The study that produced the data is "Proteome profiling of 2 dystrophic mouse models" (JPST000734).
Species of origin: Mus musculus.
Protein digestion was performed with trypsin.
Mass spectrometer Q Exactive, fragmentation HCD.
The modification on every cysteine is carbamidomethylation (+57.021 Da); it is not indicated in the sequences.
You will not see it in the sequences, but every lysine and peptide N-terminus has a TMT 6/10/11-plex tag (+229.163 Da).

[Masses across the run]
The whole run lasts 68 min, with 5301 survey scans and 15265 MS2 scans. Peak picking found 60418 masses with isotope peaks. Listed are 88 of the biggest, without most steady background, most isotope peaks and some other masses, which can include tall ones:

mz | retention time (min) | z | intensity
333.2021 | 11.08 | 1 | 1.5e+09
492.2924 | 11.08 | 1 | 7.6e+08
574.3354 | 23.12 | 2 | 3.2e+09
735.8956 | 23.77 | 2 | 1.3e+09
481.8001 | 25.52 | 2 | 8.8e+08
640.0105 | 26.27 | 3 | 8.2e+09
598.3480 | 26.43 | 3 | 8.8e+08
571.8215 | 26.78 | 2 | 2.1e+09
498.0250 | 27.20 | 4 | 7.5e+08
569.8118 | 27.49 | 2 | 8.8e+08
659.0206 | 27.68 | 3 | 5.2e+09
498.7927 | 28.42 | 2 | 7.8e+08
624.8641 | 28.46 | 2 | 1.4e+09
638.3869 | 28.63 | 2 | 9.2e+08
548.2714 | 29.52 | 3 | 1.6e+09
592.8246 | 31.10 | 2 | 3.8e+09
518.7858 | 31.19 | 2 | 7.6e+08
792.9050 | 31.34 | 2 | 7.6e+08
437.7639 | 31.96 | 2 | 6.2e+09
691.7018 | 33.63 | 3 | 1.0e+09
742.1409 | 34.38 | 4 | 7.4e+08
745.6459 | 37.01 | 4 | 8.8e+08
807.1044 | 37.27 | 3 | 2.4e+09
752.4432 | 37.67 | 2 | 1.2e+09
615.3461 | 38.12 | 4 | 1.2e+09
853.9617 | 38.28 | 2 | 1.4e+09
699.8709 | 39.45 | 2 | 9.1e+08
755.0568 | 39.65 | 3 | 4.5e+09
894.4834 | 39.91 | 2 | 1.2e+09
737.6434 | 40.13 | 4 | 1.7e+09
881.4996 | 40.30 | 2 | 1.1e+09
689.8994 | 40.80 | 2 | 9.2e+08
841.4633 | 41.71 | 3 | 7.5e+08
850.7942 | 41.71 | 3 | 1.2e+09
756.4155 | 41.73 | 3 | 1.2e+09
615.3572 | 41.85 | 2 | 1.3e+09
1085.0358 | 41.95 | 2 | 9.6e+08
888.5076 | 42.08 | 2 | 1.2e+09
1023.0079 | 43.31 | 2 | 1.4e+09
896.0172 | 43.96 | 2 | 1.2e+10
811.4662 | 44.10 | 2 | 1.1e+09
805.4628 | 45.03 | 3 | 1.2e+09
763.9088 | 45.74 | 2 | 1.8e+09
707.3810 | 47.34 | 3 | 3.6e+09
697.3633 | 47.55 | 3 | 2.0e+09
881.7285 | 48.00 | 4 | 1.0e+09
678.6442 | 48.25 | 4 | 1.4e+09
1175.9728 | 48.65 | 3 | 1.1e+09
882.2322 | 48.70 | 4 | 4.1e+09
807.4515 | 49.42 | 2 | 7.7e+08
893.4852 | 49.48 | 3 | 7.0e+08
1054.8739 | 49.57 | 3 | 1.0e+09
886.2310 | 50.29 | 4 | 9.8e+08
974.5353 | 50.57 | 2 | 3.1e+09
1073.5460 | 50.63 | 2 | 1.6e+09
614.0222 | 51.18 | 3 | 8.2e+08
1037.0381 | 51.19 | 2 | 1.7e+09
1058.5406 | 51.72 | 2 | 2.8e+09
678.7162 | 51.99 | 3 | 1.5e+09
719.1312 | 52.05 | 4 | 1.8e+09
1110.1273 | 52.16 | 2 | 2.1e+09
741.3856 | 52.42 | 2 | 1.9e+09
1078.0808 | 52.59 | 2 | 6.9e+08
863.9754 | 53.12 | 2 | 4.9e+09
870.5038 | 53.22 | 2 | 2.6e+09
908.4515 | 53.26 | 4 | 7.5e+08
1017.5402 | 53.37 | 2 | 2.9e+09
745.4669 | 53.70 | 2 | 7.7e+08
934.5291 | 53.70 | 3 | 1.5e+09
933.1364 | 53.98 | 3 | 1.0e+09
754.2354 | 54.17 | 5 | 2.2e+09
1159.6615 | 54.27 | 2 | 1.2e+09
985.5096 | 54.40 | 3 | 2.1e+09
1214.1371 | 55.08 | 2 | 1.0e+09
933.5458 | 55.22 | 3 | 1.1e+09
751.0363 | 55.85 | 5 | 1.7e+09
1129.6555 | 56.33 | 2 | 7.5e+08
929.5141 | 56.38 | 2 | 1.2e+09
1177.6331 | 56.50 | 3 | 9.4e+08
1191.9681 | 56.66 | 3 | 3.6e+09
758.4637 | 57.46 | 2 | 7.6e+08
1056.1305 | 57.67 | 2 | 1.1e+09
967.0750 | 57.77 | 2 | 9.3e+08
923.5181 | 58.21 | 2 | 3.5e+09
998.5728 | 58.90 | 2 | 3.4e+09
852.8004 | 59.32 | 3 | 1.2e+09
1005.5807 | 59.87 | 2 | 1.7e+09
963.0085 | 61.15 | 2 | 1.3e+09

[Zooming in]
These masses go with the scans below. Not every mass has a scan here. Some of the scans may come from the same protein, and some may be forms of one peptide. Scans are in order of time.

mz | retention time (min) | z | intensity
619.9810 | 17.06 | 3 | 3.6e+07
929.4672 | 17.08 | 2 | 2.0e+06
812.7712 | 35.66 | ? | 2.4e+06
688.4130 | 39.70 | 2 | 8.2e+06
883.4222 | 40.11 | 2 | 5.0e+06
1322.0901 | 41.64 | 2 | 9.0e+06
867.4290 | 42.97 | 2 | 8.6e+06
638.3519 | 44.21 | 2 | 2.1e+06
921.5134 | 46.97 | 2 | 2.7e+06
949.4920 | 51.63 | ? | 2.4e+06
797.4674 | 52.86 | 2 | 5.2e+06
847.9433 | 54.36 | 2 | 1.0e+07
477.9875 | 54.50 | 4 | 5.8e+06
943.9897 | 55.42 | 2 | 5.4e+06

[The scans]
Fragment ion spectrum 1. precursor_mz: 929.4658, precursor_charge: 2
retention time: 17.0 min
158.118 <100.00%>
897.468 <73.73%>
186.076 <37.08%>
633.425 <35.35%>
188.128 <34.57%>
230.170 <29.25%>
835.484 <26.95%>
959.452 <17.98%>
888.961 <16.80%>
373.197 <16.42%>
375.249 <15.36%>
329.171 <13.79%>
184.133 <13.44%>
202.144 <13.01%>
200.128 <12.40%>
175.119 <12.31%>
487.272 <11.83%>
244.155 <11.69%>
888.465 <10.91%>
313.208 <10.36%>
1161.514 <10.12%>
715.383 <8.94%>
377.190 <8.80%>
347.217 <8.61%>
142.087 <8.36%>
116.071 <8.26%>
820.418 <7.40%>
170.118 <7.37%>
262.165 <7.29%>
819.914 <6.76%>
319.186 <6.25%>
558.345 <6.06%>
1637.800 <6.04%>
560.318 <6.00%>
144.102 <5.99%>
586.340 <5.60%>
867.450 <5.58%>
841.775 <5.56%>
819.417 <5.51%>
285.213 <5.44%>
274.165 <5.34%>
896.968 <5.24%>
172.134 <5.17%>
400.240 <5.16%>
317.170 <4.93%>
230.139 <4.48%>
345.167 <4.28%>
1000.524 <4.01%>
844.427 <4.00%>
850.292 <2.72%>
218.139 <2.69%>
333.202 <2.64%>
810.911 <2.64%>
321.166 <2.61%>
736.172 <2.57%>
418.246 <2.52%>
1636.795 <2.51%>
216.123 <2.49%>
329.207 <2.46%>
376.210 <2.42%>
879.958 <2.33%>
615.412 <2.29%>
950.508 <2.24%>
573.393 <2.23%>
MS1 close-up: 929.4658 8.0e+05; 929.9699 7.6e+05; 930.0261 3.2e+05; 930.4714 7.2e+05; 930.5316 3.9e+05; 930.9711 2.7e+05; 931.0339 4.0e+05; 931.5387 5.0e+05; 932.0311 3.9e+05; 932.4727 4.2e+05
Peak assignments: 175.12: y1 | 230.17: whole tag | 400.24: b2-CH4SO | 487.27: b3-CH4SO | 586.34: b4-CH4SO | 615.41: y3-H2O | 633.43: y3 | 715.38: b5-CH4SO | 835.48: y5 | 844.43: b6-CH4SO | 897.47: precursor-CH4SO^2+ | 950.51: y6 | 959.45: b7-CH4SO | 1161.51: b9-CH4SO
Peptide: M(ox)SSVEEDSDTKR
Conf.: strong, 90%
Alternatives: -
From: Scaffold attachment factor B1 (Safb, D3YXK2)

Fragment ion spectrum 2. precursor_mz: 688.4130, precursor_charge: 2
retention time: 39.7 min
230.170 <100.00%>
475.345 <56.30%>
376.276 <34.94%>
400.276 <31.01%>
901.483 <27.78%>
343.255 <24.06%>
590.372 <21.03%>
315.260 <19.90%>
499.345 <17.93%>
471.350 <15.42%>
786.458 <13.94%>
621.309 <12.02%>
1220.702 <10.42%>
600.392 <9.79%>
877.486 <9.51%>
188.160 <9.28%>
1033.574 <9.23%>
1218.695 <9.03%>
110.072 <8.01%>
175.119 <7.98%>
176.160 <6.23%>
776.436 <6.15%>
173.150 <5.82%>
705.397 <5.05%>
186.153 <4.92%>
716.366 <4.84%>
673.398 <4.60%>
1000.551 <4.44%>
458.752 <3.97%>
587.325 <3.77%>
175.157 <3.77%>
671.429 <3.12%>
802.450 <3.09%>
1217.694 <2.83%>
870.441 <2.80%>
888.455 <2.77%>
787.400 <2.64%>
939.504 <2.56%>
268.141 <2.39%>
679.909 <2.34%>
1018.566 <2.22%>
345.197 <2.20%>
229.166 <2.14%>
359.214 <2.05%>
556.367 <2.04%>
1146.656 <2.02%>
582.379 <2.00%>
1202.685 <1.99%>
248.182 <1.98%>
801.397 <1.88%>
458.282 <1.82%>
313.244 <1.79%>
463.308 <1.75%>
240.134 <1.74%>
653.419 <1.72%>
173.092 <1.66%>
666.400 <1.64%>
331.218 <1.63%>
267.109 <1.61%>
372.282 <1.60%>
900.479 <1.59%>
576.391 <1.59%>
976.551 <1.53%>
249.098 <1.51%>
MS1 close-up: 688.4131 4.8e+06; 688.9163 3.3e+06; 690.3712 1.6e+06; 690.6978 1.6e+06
Peak assignments: 173.09: int TA | 230.17: whole tag | 315.26: a1 | 343.26: b1 | 372.28: a2 | 376.28: y1 | 400.28: b2 | 471.35: a3 | 475.35: y2 | 499.35: b3 | 582.38: b4-H2O | 590.37: y3 | 600.39: b4 | 653.42: b5-H2O | 671.43: b5 | 705.40: y4 | 776.44: y5 | 786.46: b6 | 877.49: y6 | 901.48: b7 | 976.55: y7 | 1000.55: b8 | 1033.57: y8
Peptide: LGVTADDVK
Conf.: very strong, 99%
Alternatives: -
From: Malate dehydrogenase, cytoplasmic (Mdh1, P14152)

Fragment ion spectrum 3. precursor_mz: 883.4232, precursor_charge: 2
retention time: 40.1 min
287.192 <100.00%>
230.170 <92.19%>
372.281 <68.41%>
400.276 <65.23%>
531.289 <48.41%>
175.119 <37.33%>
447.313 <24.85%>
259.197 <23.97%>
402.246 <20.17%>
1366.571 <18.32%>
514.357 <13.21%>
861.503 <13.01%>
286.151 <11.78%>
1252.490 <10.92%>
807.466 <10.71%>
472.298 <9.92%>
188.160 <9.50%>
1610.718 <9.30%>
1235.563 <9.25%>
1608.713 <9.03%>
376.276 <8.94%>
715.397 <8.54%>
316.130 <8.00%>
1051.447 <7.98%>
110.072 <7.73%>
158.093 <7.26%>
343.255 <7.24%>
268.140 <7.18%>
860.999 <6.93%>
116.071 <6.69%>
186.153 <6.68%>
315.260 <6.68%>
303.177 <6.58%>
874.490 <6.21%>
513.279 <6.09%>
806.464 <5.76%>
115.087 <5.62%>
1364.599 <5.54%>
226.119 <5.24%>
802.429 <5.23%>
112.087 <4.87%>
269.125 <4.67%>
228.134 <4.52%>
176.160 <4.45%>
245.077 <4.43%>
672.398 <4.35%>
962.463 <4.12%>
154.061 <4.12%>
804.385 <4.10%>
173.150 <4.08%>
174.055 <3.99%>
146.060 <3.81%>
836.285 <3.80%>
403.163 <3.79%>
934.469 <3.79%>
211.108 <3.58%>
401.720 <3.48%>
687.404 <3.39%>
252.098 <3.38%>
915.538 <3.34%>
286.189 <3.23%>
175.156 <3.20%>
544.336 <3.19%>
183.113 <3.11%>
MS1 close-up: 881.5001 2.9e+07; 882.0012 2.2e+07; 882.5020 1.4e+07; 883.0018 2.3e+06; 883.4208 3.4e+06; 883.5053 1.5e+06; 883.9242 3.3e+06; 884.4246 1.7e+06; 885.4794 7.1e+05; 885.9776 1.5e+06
Peak assignments: 112.09: Imm-R-NH3 | 158.09: y1-NH3 | 175.12: y1 | 228.13: int VQ | 230.17: whole tag | 245.08: int DE | 259.20: a1 | 286.15: y2-NH3 | 287.19: b1 | 303.18: y2 | 316.13: int PW(diox) | 372.28: a2 | 400.28: b2 | 402.25: y3 | 403.16: int PW(diox)S | 513.28: y4-H2O | 531.29: y4 | 687.40: a4 | 715.40: b4 | 802.43: b5 | 804.39: y7 | 934.47: a6 | 962.46: b6 | 1051.45: y9 | 1235.56: b9 | 1252.49: y10-NH3 | 1364.60: b10 | 1366.57: y11
Peptide: GLPW(diox)SCSADEVQR
Conf.: strong, 90%
Alternatives: -
From: Heterogeneous nuclear ribonucleoprotein H (Hnrnph1, O35737)

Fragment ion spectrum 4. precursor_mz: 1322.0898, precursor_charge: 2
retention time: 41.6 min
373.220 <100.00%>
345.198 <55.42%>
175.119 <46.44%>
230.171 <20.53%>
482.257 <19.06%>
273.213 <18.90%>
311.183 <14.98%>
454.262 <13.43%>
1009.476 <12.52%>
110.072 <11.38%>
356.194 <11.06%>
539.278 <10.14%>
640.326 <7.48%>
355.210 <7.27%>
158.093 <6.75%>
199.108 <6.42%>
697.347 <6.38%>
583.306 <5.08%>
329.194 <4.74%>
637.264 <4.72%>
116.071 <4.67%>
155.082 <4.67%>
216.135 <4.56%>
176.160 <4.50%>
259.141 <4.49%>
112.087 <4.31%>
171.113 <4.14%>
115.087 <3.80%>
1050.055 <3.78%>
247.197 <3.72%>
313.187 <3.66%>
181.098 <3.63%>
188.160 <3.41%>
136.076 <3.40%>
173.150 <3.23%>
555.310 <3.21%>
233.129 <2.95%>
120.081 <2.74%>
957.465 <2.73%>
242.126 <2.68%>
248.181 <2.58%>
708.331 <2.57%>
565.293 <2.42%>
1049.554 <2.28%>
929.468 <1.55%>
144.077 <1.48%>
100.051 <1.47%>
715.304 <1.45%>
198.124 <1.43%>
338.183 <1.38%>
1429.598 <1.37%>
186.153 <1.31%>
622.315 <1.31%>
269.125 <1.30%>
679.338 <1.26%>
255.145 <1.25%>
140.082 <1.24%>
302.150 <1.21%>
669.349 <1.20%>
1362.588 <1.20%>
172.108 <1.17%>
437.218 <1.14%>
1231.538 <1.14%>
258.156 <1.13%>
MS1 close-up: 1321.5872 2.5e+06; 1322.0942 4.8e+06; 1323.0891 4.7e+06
Peak assignments: 110.07: Imm-H | 112.09: Imm-R-NH3 | 120.08: Imm-F | 136.08: Imm-Y | 155.08: int GP | 158.09: y1-NH3 | 171.11: int PT-CO | 175.12: y1 | 181.10: int PT-H2O | 199.11: int PT | 230.17: whole tag | 258.16: y2-H2O | 259.14: y2-NH3 | 302.15: int PGF | 345.20: b1 | 355.21: y3-H2O | 356.19: y3-NH3 | 373.22: y3 | 454.26: a2 | 482.26: b2 | 555.31: a3 | 565.29: b3-H2O | 583.31: b3 | 622.32: b4-H2O | 637.26: int PGFYGD | 640.33: b4 | 669.35: a5 | 679.34: b5-H2O | 697.35: b5 | 708.33: y6 | 929.47: a7 | 957.47: b7 | 1009.48: y9 | 1231.54: b9
Peptide: DHTGGPYCNECLPGFYGDPTR selected as M+1
Conf.: very strong, 99%
Alternatives: -
From: Laminin subunit alpha-2 (Lama2, Q60675)

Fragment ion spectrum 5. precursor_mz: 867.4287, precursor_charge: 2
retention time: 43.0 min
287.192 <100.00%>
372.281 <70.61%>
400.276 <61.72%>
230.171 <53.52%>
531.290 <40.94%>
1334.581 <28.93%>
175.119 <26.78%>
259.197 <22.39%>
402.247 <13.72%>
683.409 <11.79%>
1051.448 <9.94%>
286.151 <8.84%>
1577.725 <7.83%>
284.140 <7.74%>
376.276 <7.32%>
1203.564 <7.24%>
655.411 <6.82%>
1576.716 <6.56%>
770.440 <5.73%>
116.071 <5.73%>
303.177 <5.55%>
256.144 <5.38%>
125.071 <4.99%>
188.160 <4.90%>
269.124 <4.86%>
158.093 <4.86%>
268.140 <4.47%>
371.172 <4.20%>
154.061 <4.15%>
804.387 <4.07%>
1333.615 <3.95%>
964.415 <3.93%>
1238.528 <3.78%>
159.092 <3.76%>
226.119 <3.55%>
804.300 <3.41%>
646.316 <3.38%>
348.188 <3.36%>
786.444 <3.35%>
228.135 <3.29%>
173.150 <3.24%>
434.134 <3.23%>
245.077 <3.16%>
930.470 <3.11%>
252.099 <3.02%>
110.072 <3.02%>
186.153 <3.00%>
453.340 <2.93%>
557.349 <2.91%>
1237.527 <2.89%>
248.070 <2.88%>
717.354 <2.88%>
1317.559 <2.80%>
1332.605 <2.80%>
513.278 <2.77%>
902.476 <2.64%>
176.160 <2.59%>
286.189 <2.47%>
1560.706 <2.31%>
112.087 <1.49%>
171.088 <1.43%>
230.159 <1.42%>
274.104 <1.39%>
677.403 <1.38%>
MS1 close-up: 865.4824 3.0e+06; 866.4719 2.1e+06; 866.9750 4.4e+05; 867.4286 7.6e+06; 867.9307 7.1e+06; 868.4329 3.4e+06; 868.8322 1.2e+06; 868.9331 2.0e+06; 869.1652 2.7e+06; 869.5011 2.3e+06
Against scan 3, this peptide measures about 31.99 Da lighter. Shared peaks include that scan's b1, b2, y1, y2, y3, y4, y7 and y9. Moved by the same mass: scan 3's b4 to 683.41, b5 to 770.44, b6 to 930.47, b9 to 1203.56, b10 to 1332.61.
Peak assignments: 112.09: Imm-R-NH3 | 158.09: y1-NH3 | 159.09: Imm-W | 175.12: y1 | 228.14: int VQ | 230.17: whole tag | 245.08: int DE | 248.07: int SC | 256.14: int PW-CO | 259.20: a1 | 274.10: int SAD | 284.14: int PW | 286.15: y2-NH3 | 287.19: b1 | 303.18: y2 | 371.17: int PWS | 372.28: a2 | 400.28: b2 | 402.25: y3 | 434.13: int CSAD | 513.28: y4-H2O | 531.29: y4 | 646.32: y5 | 655.41: a4 | 683.41: b4 | 717.35: y6 | 770.44: b5 | 804.39: y7 | 902.48: a6 | 930.47: b6 | 964.42: y8 | 1051.45: y9 | 1203.56: b9 | 1237.53: y10 | 1238.53: y10 isotope | 1317.56: y11-NH3 | 1332.61: b10 | 1333.62: b10 isotope | 1334.58: y11
Peptide: GLPWSCSADEVQR
Conf.: very strong, 99%
Alternatives: -
From: Heterogeneous nuclear ribonucleoprotein H (Hnrnph1, O35737)

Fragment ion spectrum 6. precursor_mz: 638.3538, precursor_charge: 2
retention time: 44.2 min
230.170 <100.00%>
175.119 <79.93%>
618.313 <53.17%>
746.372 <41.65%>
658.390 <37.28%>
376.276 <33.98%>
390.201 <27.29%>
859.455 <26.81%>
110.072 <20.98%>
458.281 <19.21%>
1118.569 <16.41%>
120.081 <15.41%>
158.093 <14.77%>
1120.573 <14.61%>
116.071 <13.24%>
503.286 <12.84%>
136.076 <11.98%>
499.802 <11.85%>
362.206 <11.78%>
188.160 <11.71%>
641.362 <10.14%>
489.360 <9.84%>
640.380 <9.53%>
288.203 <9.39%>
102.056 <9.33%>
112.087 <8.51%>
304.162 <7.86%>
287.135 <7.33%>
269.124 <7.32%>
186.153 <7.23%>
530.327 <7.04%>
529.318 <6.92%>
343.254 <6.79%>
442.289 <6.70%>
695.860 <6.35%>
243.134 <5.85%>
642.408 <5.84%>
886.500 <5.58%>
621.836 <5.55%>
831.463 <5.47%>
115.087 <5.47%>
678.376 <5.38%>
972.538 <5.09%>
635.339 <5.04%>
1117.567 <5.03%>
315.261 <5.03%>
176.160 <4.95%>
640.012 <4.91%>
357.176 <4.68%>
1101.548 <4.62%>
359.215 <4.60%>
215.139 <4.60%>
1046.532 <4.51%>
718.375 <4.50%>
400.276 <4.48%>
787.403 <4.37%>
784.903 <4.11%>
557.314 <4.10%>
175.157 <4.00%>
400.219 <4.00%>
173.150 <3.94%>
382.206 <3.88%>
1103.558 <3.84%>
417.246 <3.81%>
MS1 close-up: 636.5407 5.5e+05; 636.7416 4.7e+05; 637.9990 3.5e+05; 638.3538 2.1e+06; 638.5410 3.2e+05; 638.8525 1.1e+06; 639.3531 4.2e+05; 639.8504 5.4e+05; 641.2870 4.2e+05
Peak assignments: 102.06: Imm-E | 112.09: Imm-R-NH3 | 158.09: y1-NH3 | 175.12: y1 | 215.14: int IE-CO | 230.17: whole tag | 243.13: int IE | 287.14: y2-NH3 | 304.16: y2 | 357.18: int LDQ | 362.21: a1 | 390.20: b1 | 400.22: y3-NH3 | 417.25: y3 | 503.29: b2 | 530.33: y4 | 618.31: b3 | 640.38: y5-H2O | 641.36: y5-NH3 | 658.39: y5 | 718.38: a4 | 746.37: b4 | 831.46: a5 | 859.46: b5 | 886.50: y7 | 972.54: b6
Peptide: CLDQLIER
Conf.: very strong, 99%
Alternatives: -
From: Peptide chain release factor 1, mitochondrial (Mtrf1, Q8K126)

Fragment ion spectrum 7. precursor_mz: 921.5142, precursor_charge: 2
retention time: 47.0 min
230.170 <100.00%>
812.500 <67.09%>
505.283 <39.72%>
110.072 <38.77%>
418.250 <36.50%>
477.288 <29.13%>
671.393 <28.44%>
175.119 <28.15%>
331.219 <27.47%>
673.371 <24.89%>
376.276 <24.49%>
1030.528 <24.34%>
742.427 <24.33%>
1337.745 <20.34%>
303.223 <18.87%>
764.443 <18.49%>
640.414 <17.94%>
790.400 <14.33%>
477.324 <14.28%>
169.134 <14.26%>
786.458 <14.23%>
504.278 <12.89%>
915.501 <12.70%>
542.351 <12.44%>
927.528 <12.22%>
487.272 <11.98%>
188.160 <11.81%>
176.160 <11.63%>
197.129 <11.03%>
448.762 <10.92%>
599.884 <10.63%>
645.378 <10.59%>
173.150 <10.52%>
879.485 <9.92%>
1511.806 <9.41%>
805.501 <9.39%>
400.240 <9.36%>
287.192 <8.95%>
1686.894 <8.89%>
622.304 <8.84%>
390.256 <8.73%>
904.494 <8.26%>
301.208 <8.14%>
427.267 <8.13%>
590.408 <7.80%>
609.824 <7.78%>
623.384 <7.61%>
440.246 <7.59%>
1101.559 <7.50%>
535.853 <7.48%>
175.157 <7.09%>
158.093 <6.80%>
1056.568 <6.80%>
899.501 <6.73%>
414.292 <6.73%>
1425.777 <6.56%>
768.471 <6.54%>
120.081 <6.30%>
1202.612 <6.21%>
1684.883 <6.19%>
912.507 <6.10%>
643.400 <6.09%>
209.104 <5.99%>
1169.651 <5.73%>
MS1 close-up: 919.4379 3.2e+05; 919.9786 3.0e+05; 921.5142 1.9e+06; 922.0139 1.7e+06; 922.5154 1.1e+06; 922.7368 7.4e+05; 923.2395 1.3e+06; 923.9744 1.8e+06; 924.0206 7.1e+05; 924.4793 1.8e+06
Peak assignments: 158.09: y1-NH3 | 169.13: int PV-CO | 175.12: y1 | 197.13: int PV | 230.17: whole tag | 303.22: a1 | 331.22: b1 | 390.26: a2 | 400.24: b2-H2O | 418.25: b2 | 427.27: y4-NH3 | 477.29: a3 | 487.27: b3-H2O | 505.28: b3 | 623.38: y6-NH3 | 640.41: y6 | 645.38: a5 | 673.37: b5 | 786.46: b6 | 812.50: y8 | 912.51: precursor-H2O^2+ | 915.50: b7 | 927.53: y9 | 1030.53: b8 | 1056.57: y10 | 1101.56: b9 | 1169.65: y11 | 1202.61: b10 | 1337.75: y13 | 1511.81: b13
Peptide: TSSPALEDATPVLGVR
Conf.: very strong, 99%
Alternatives: -
From: FH1/FH2 domain-containing protein 3 (Fhod3, Q76LL6)

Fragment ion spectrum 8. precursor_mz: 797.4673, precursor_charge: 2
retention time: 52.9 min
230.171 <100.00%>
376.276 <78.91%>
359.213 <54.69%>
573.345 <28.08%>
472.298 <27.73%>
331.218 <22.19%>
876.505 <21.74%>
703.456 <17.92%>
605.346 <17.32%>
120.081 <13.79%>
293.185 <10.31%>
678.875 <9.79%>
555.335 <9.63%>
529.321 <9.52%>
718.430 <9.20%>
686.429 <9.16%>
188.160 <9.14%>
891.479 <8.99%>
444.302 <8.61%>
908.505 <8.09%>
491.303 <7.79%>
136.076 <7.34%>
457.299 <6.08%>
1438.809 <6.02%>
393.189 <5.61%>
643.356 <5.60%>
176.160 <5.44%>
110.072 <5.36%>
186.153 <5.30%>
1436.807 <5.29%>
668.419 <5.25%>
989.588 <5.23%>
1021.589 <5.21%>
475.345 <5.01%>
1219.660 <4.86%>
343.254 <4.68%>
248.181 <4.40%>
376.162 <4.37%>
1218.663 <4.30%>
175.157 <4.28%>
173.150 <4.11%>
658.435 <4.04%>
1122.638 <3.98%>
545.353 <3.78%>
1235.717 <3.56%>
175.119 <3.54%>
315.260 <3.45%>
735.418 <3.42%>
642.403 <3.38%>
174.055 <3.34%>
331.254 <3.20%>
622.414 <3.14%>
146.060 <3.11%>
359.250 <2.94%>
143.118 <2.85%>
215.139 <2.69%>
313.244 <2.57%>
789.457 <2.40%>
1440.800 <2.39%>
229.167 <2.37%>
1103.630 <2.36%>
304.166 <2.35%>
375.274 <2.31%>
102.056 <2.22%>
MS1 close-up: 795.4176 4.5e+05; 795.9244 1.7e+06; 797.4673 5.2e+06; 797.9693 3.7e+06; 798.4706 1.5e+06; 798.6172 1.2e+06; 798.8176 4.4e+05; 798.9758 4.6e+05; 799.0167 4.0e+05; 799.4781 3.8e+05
Peak assignments: 102.06: Imm-E | 215.14: int LT | 230.17: whole tag | 304.17: int LW(kyn) | 331.22: a1 | 359.21: b1 | 359.25: y1-NH3 | 376.28: y1 | 444.30: a2 | 472.30: b2 | 491.30: y2 | 545.35: a3 | 555.34: b3-H2O | 573.35: b3 | 605.35: y3 | 658.44: a4 | 668.42: b4-H2O | 686.43: b4 | 718.43: y4 | 876.51: b5 | 891.48: y5-NH3 | 908.51: y5 | 989.59: b6 | 1021.59: y6 | 1103.63: b7 | 1122.64: y7 | 1218.66: b8 | 1219.66: b8 isotope | 1235.72: y8
Peptide: ELTLW(kyn)INDK
Conf.: strong, 90%
Alternatives: -
From: Spectrin beta chain, erythrocytic (Sptb, P15508)

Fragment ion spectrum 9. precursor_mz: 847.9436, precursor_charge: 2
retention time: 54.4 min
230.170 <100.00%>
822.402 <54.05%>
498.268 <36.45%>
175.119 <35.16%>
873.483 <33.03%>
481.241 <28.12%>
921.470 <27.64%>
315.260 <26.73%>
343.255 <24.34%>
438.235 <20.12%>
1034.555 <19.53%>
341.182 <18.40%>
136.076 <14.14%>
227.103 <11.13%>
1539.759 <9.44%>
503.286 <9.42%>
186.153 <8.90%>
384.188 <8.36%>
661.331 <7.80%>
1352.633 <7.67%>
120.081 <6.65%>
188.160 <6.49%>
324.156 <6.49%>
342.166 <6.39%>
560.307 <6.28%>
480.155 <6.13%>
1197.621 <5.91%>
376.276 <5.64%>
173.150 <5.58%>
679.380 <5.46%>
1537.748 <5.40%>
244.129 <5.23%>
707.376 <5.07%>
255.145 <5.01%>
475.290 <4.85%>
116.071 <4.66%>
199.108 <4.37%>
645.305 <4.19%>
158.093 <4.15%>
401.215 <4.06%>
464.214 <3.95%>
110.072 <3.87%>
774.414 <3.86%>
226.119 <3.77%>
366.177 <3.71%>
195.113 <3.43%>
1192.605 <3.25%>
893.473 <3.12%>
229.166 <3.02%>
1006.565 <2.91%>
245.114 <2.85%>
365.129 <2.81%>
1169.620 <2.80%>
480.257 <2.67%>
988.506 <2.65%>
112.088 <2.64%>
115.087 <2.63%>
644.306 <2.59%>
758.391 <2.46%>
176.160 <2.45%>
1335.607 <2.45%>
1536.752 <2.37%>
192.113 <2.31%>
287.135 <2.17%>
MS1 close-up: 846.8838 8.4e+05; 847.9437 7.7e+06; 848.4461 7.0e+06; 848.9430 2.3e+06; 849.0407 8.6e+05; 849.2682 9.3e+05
Peak assignments: 112.09: Imm-R-NH3 | 120.08: Imm-F | 136.08: Imm-Y | 158.09: y1-NH3 | 175.12: y1 | 195.11: int PP | 199.11: int PE-CO | 227.10: int PE | 230.17: whole tag | 287.14: y2-NH3 | 315.26: a1 | 324.16: int PPE | 343.26: b1 | 365.13: int CGF | 384.19: y3-NH3 | 401.22: y3 | 475.29: a2 | 480.16: int CGFD | 480.26: y4-H2O | 481.24: y4-NH3 | 498.27: y4 | 503.29: b2 | 560.31: b3 | 644.31: y5-NH3 | 661.33: y5 | 679.38: a4 | 707.38: b4 | 774.41: y6 | 822.40: b5 | 873.48: y7 | 893.47: a6 | 921.47: b6 | 988.51: y8 | 1006.57: a7 | 1034.56: b7 | 1169.62: a8 | 1192.61: y10 | 1197.62: b8 | 1335.61: y11-NH3 | 1352.63: y11
Peptide: ICGFDVLYPPER
Conf.: very strong, 99%
Alternatives: -
From: Spermine oxidase (Smox, Q99K82)

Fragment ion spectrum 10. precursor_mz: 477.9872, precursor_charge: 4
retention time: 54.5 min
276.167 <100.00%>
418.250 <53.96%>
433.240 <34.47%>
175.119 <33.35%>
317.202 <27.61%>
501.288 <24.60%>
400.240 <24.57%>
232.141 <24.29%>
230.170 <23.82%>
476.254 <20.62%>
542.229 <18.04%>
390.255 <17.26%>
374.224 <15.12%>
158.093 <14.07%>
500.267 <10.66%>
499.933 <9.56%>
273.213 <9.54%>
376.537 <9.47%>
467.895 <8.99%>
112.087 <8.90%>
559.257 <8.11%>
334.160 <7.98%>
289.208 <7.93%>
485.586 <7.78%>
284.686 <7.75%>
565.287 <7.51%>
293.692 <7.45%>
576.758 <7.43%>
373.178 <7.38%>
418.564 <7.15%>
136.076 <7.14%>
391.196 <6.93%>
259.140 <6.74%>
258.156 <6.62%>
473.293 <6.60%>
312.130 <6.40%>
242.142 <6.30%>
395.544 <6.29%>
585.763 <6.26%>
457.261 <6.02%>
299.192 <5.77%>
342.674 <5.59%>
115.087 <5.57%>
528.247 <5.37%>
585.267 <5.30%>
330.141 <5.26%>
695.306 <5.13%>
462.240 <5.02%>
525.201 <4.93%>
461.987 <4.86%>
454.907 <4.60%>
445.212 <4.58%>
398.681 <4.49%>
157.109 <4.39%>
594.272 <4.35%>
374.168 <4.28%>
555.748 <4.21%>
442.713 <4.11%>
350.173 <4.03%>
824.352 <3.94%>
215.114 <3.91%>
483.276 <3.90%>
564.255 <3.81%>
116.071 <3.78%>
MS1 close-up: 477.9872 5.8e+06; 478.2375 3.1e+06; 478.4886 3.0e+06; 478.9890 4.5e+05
Peak assignments: 112.09: Imm-R-NH3 | 136.08: Imm-Y | 157.11: y1-H2O | 158.09: y1-NH3 | 175.12: y1 | 230.17: whole tag | 258.16: y2-H2O | 259.14: y2-NH3 | 276.17: y2 | 289.21: a1 | 317.20: b1 | 374.17: y3-NH3 | 390.26: a2 | 391.20: y3 | 400.24: b2-H2O | 418.25: b2 | 461.99: precursor-CH4SO^4+ | 462.24: precursor-CH4SO^4+ isotope | 501.29: b3-CH4SO | 565.29: b3 | 824.35: y7-NH3
Peptide: STM(ox)INYLLGLEDTR plus a calcium ion in place of two protons (+37.947 Da), site not determined
Conf.: strong, 90%
Alternatives: -
From: Sarcalumenin (Srl, Q7TQ48)

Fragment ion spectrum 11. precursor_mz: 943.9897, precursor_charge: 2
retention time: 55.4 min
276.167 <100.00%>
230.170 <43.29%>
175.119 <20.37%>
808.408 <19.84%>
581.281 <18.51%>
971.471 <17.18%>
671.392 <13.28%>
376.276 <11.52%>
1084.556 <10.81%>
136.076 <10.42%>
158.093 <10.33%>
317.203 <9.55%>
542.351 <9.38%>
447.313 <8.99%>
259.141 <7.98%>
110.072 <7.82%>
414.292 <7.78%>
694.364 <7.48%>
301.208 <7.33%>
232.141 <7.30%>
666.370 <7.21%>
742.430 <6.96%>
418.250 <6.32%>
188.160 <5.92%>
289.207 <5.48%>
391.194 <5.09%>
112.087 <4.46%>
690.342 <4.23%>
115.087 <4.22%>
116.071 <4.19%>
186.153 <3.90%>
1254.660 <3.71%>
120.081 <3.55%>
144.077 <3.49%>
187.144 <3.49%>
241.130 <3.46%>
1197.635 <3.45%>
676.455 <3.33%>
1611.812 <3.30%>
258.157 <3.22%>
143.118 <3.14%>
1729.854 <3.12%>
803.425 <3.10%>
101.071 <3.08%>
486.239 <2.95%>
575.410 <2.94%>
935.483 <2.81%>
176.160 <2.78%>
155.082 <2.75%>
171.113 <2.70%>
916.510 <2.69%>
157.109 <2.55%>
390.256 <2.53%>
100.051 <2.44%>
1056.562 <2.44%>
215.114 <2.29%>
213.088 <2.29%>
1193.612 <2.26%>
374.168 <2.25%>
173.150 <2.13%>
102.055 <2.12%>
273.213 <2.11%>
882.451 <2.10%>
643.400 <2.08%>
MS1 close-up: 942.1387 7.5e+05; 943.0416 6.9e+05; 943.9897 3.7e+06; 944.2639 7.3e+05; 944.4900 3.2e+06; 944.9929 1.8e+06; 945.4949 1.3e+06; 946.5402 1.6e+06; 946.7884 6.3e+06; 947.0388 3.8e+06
Relative to scan 10, the neutral mass is about 21.95 Da lighter. Recurring here: that scan's b1, b2, y1, y2 and y3.
Peak assignments: 102.06: Imm-E | 112.09: Imm-R-NH3 | 136.08: Imm-Y | 143.12: int LG-CO | 157.11: y1-H2O | 158.09: y1-NH3 | 171.11: int LG | 175.12: y1 | 230.17: whole tag | 258.16: y2-H2O | 259.14: y2-NH3 | 276.17: y2 | 289.21: a1 | 317.20: b1 | 374.17: y3-NH3 | 390.26: a2 | 391.19: y3 | 418.25: b2 | 581.28: b3 | 666.37: a4 | 690.34: y6 | 694.36: b4 | 803.43: y7 | 808.41: b5 | 916.51: y8 | 935.48: precursor-NH3^2+ | 971.47: b6 | 1056.56: a7 | 1084.56: b7 | 1193.61: y10 | 1197.64: b8 | 1254.66: b9 | 1611.81: b12
Peptide: STM(diox)INYLLGLEDTR
Conf.: strong, 90%
Alternatives: -
From: Sarcalumenin (Srl, Q7TQ48)

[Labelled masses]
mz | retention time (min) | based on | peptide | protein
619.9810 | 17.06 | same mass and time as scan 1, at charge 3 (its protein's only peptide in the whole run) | M(ox)SSVEEDSDTKR | Safb (rests on one peptide)
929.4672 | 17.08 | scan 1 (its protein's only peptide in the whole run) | M(ox)SSVEEDSDTKR | Safb (rests on one peptide)
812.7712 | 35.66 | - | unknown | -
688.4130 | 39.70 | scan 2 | LGVTADDVK | Mdh1
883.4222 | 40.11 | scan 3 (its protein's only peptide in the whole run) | GLPW(diox)SCSADEVQR | Hnrnph1 (rests on one peptide)
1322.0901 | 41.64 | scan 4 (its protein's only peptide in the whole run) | DHTGGPYCNECLPGFYGDPTR selected as M+1 | Lama2 (rests on one peptide)
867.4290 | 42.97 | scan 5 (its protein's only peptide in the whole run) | GLPWSCSADEVQR | Hnrnph1 (rests on one peptide)
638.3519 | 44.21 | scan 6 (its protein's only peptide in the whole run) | CLDQLIER | Mtrf1 (rests on one peptide)
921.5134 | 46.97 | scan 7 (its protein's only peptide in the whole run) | TSSPALEDATPVLGVR | Fhod3 (rests on one peptide)
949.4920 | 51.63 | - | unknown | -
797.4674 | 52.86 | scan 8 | ELTLW(kyn)INDK | Sptb
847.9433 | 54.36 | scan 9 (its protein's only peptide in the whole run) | ICGFDVLYPPER | Smox (rests on one peptide)
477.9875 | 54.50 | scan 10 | STM(ox)INYLLGLEDTR with a calcium ion in place of two protons (+37.947 Da) (unlocalised) | Srl
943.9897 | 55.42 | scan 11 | STM(diox)INYLLGLEDTR | Srl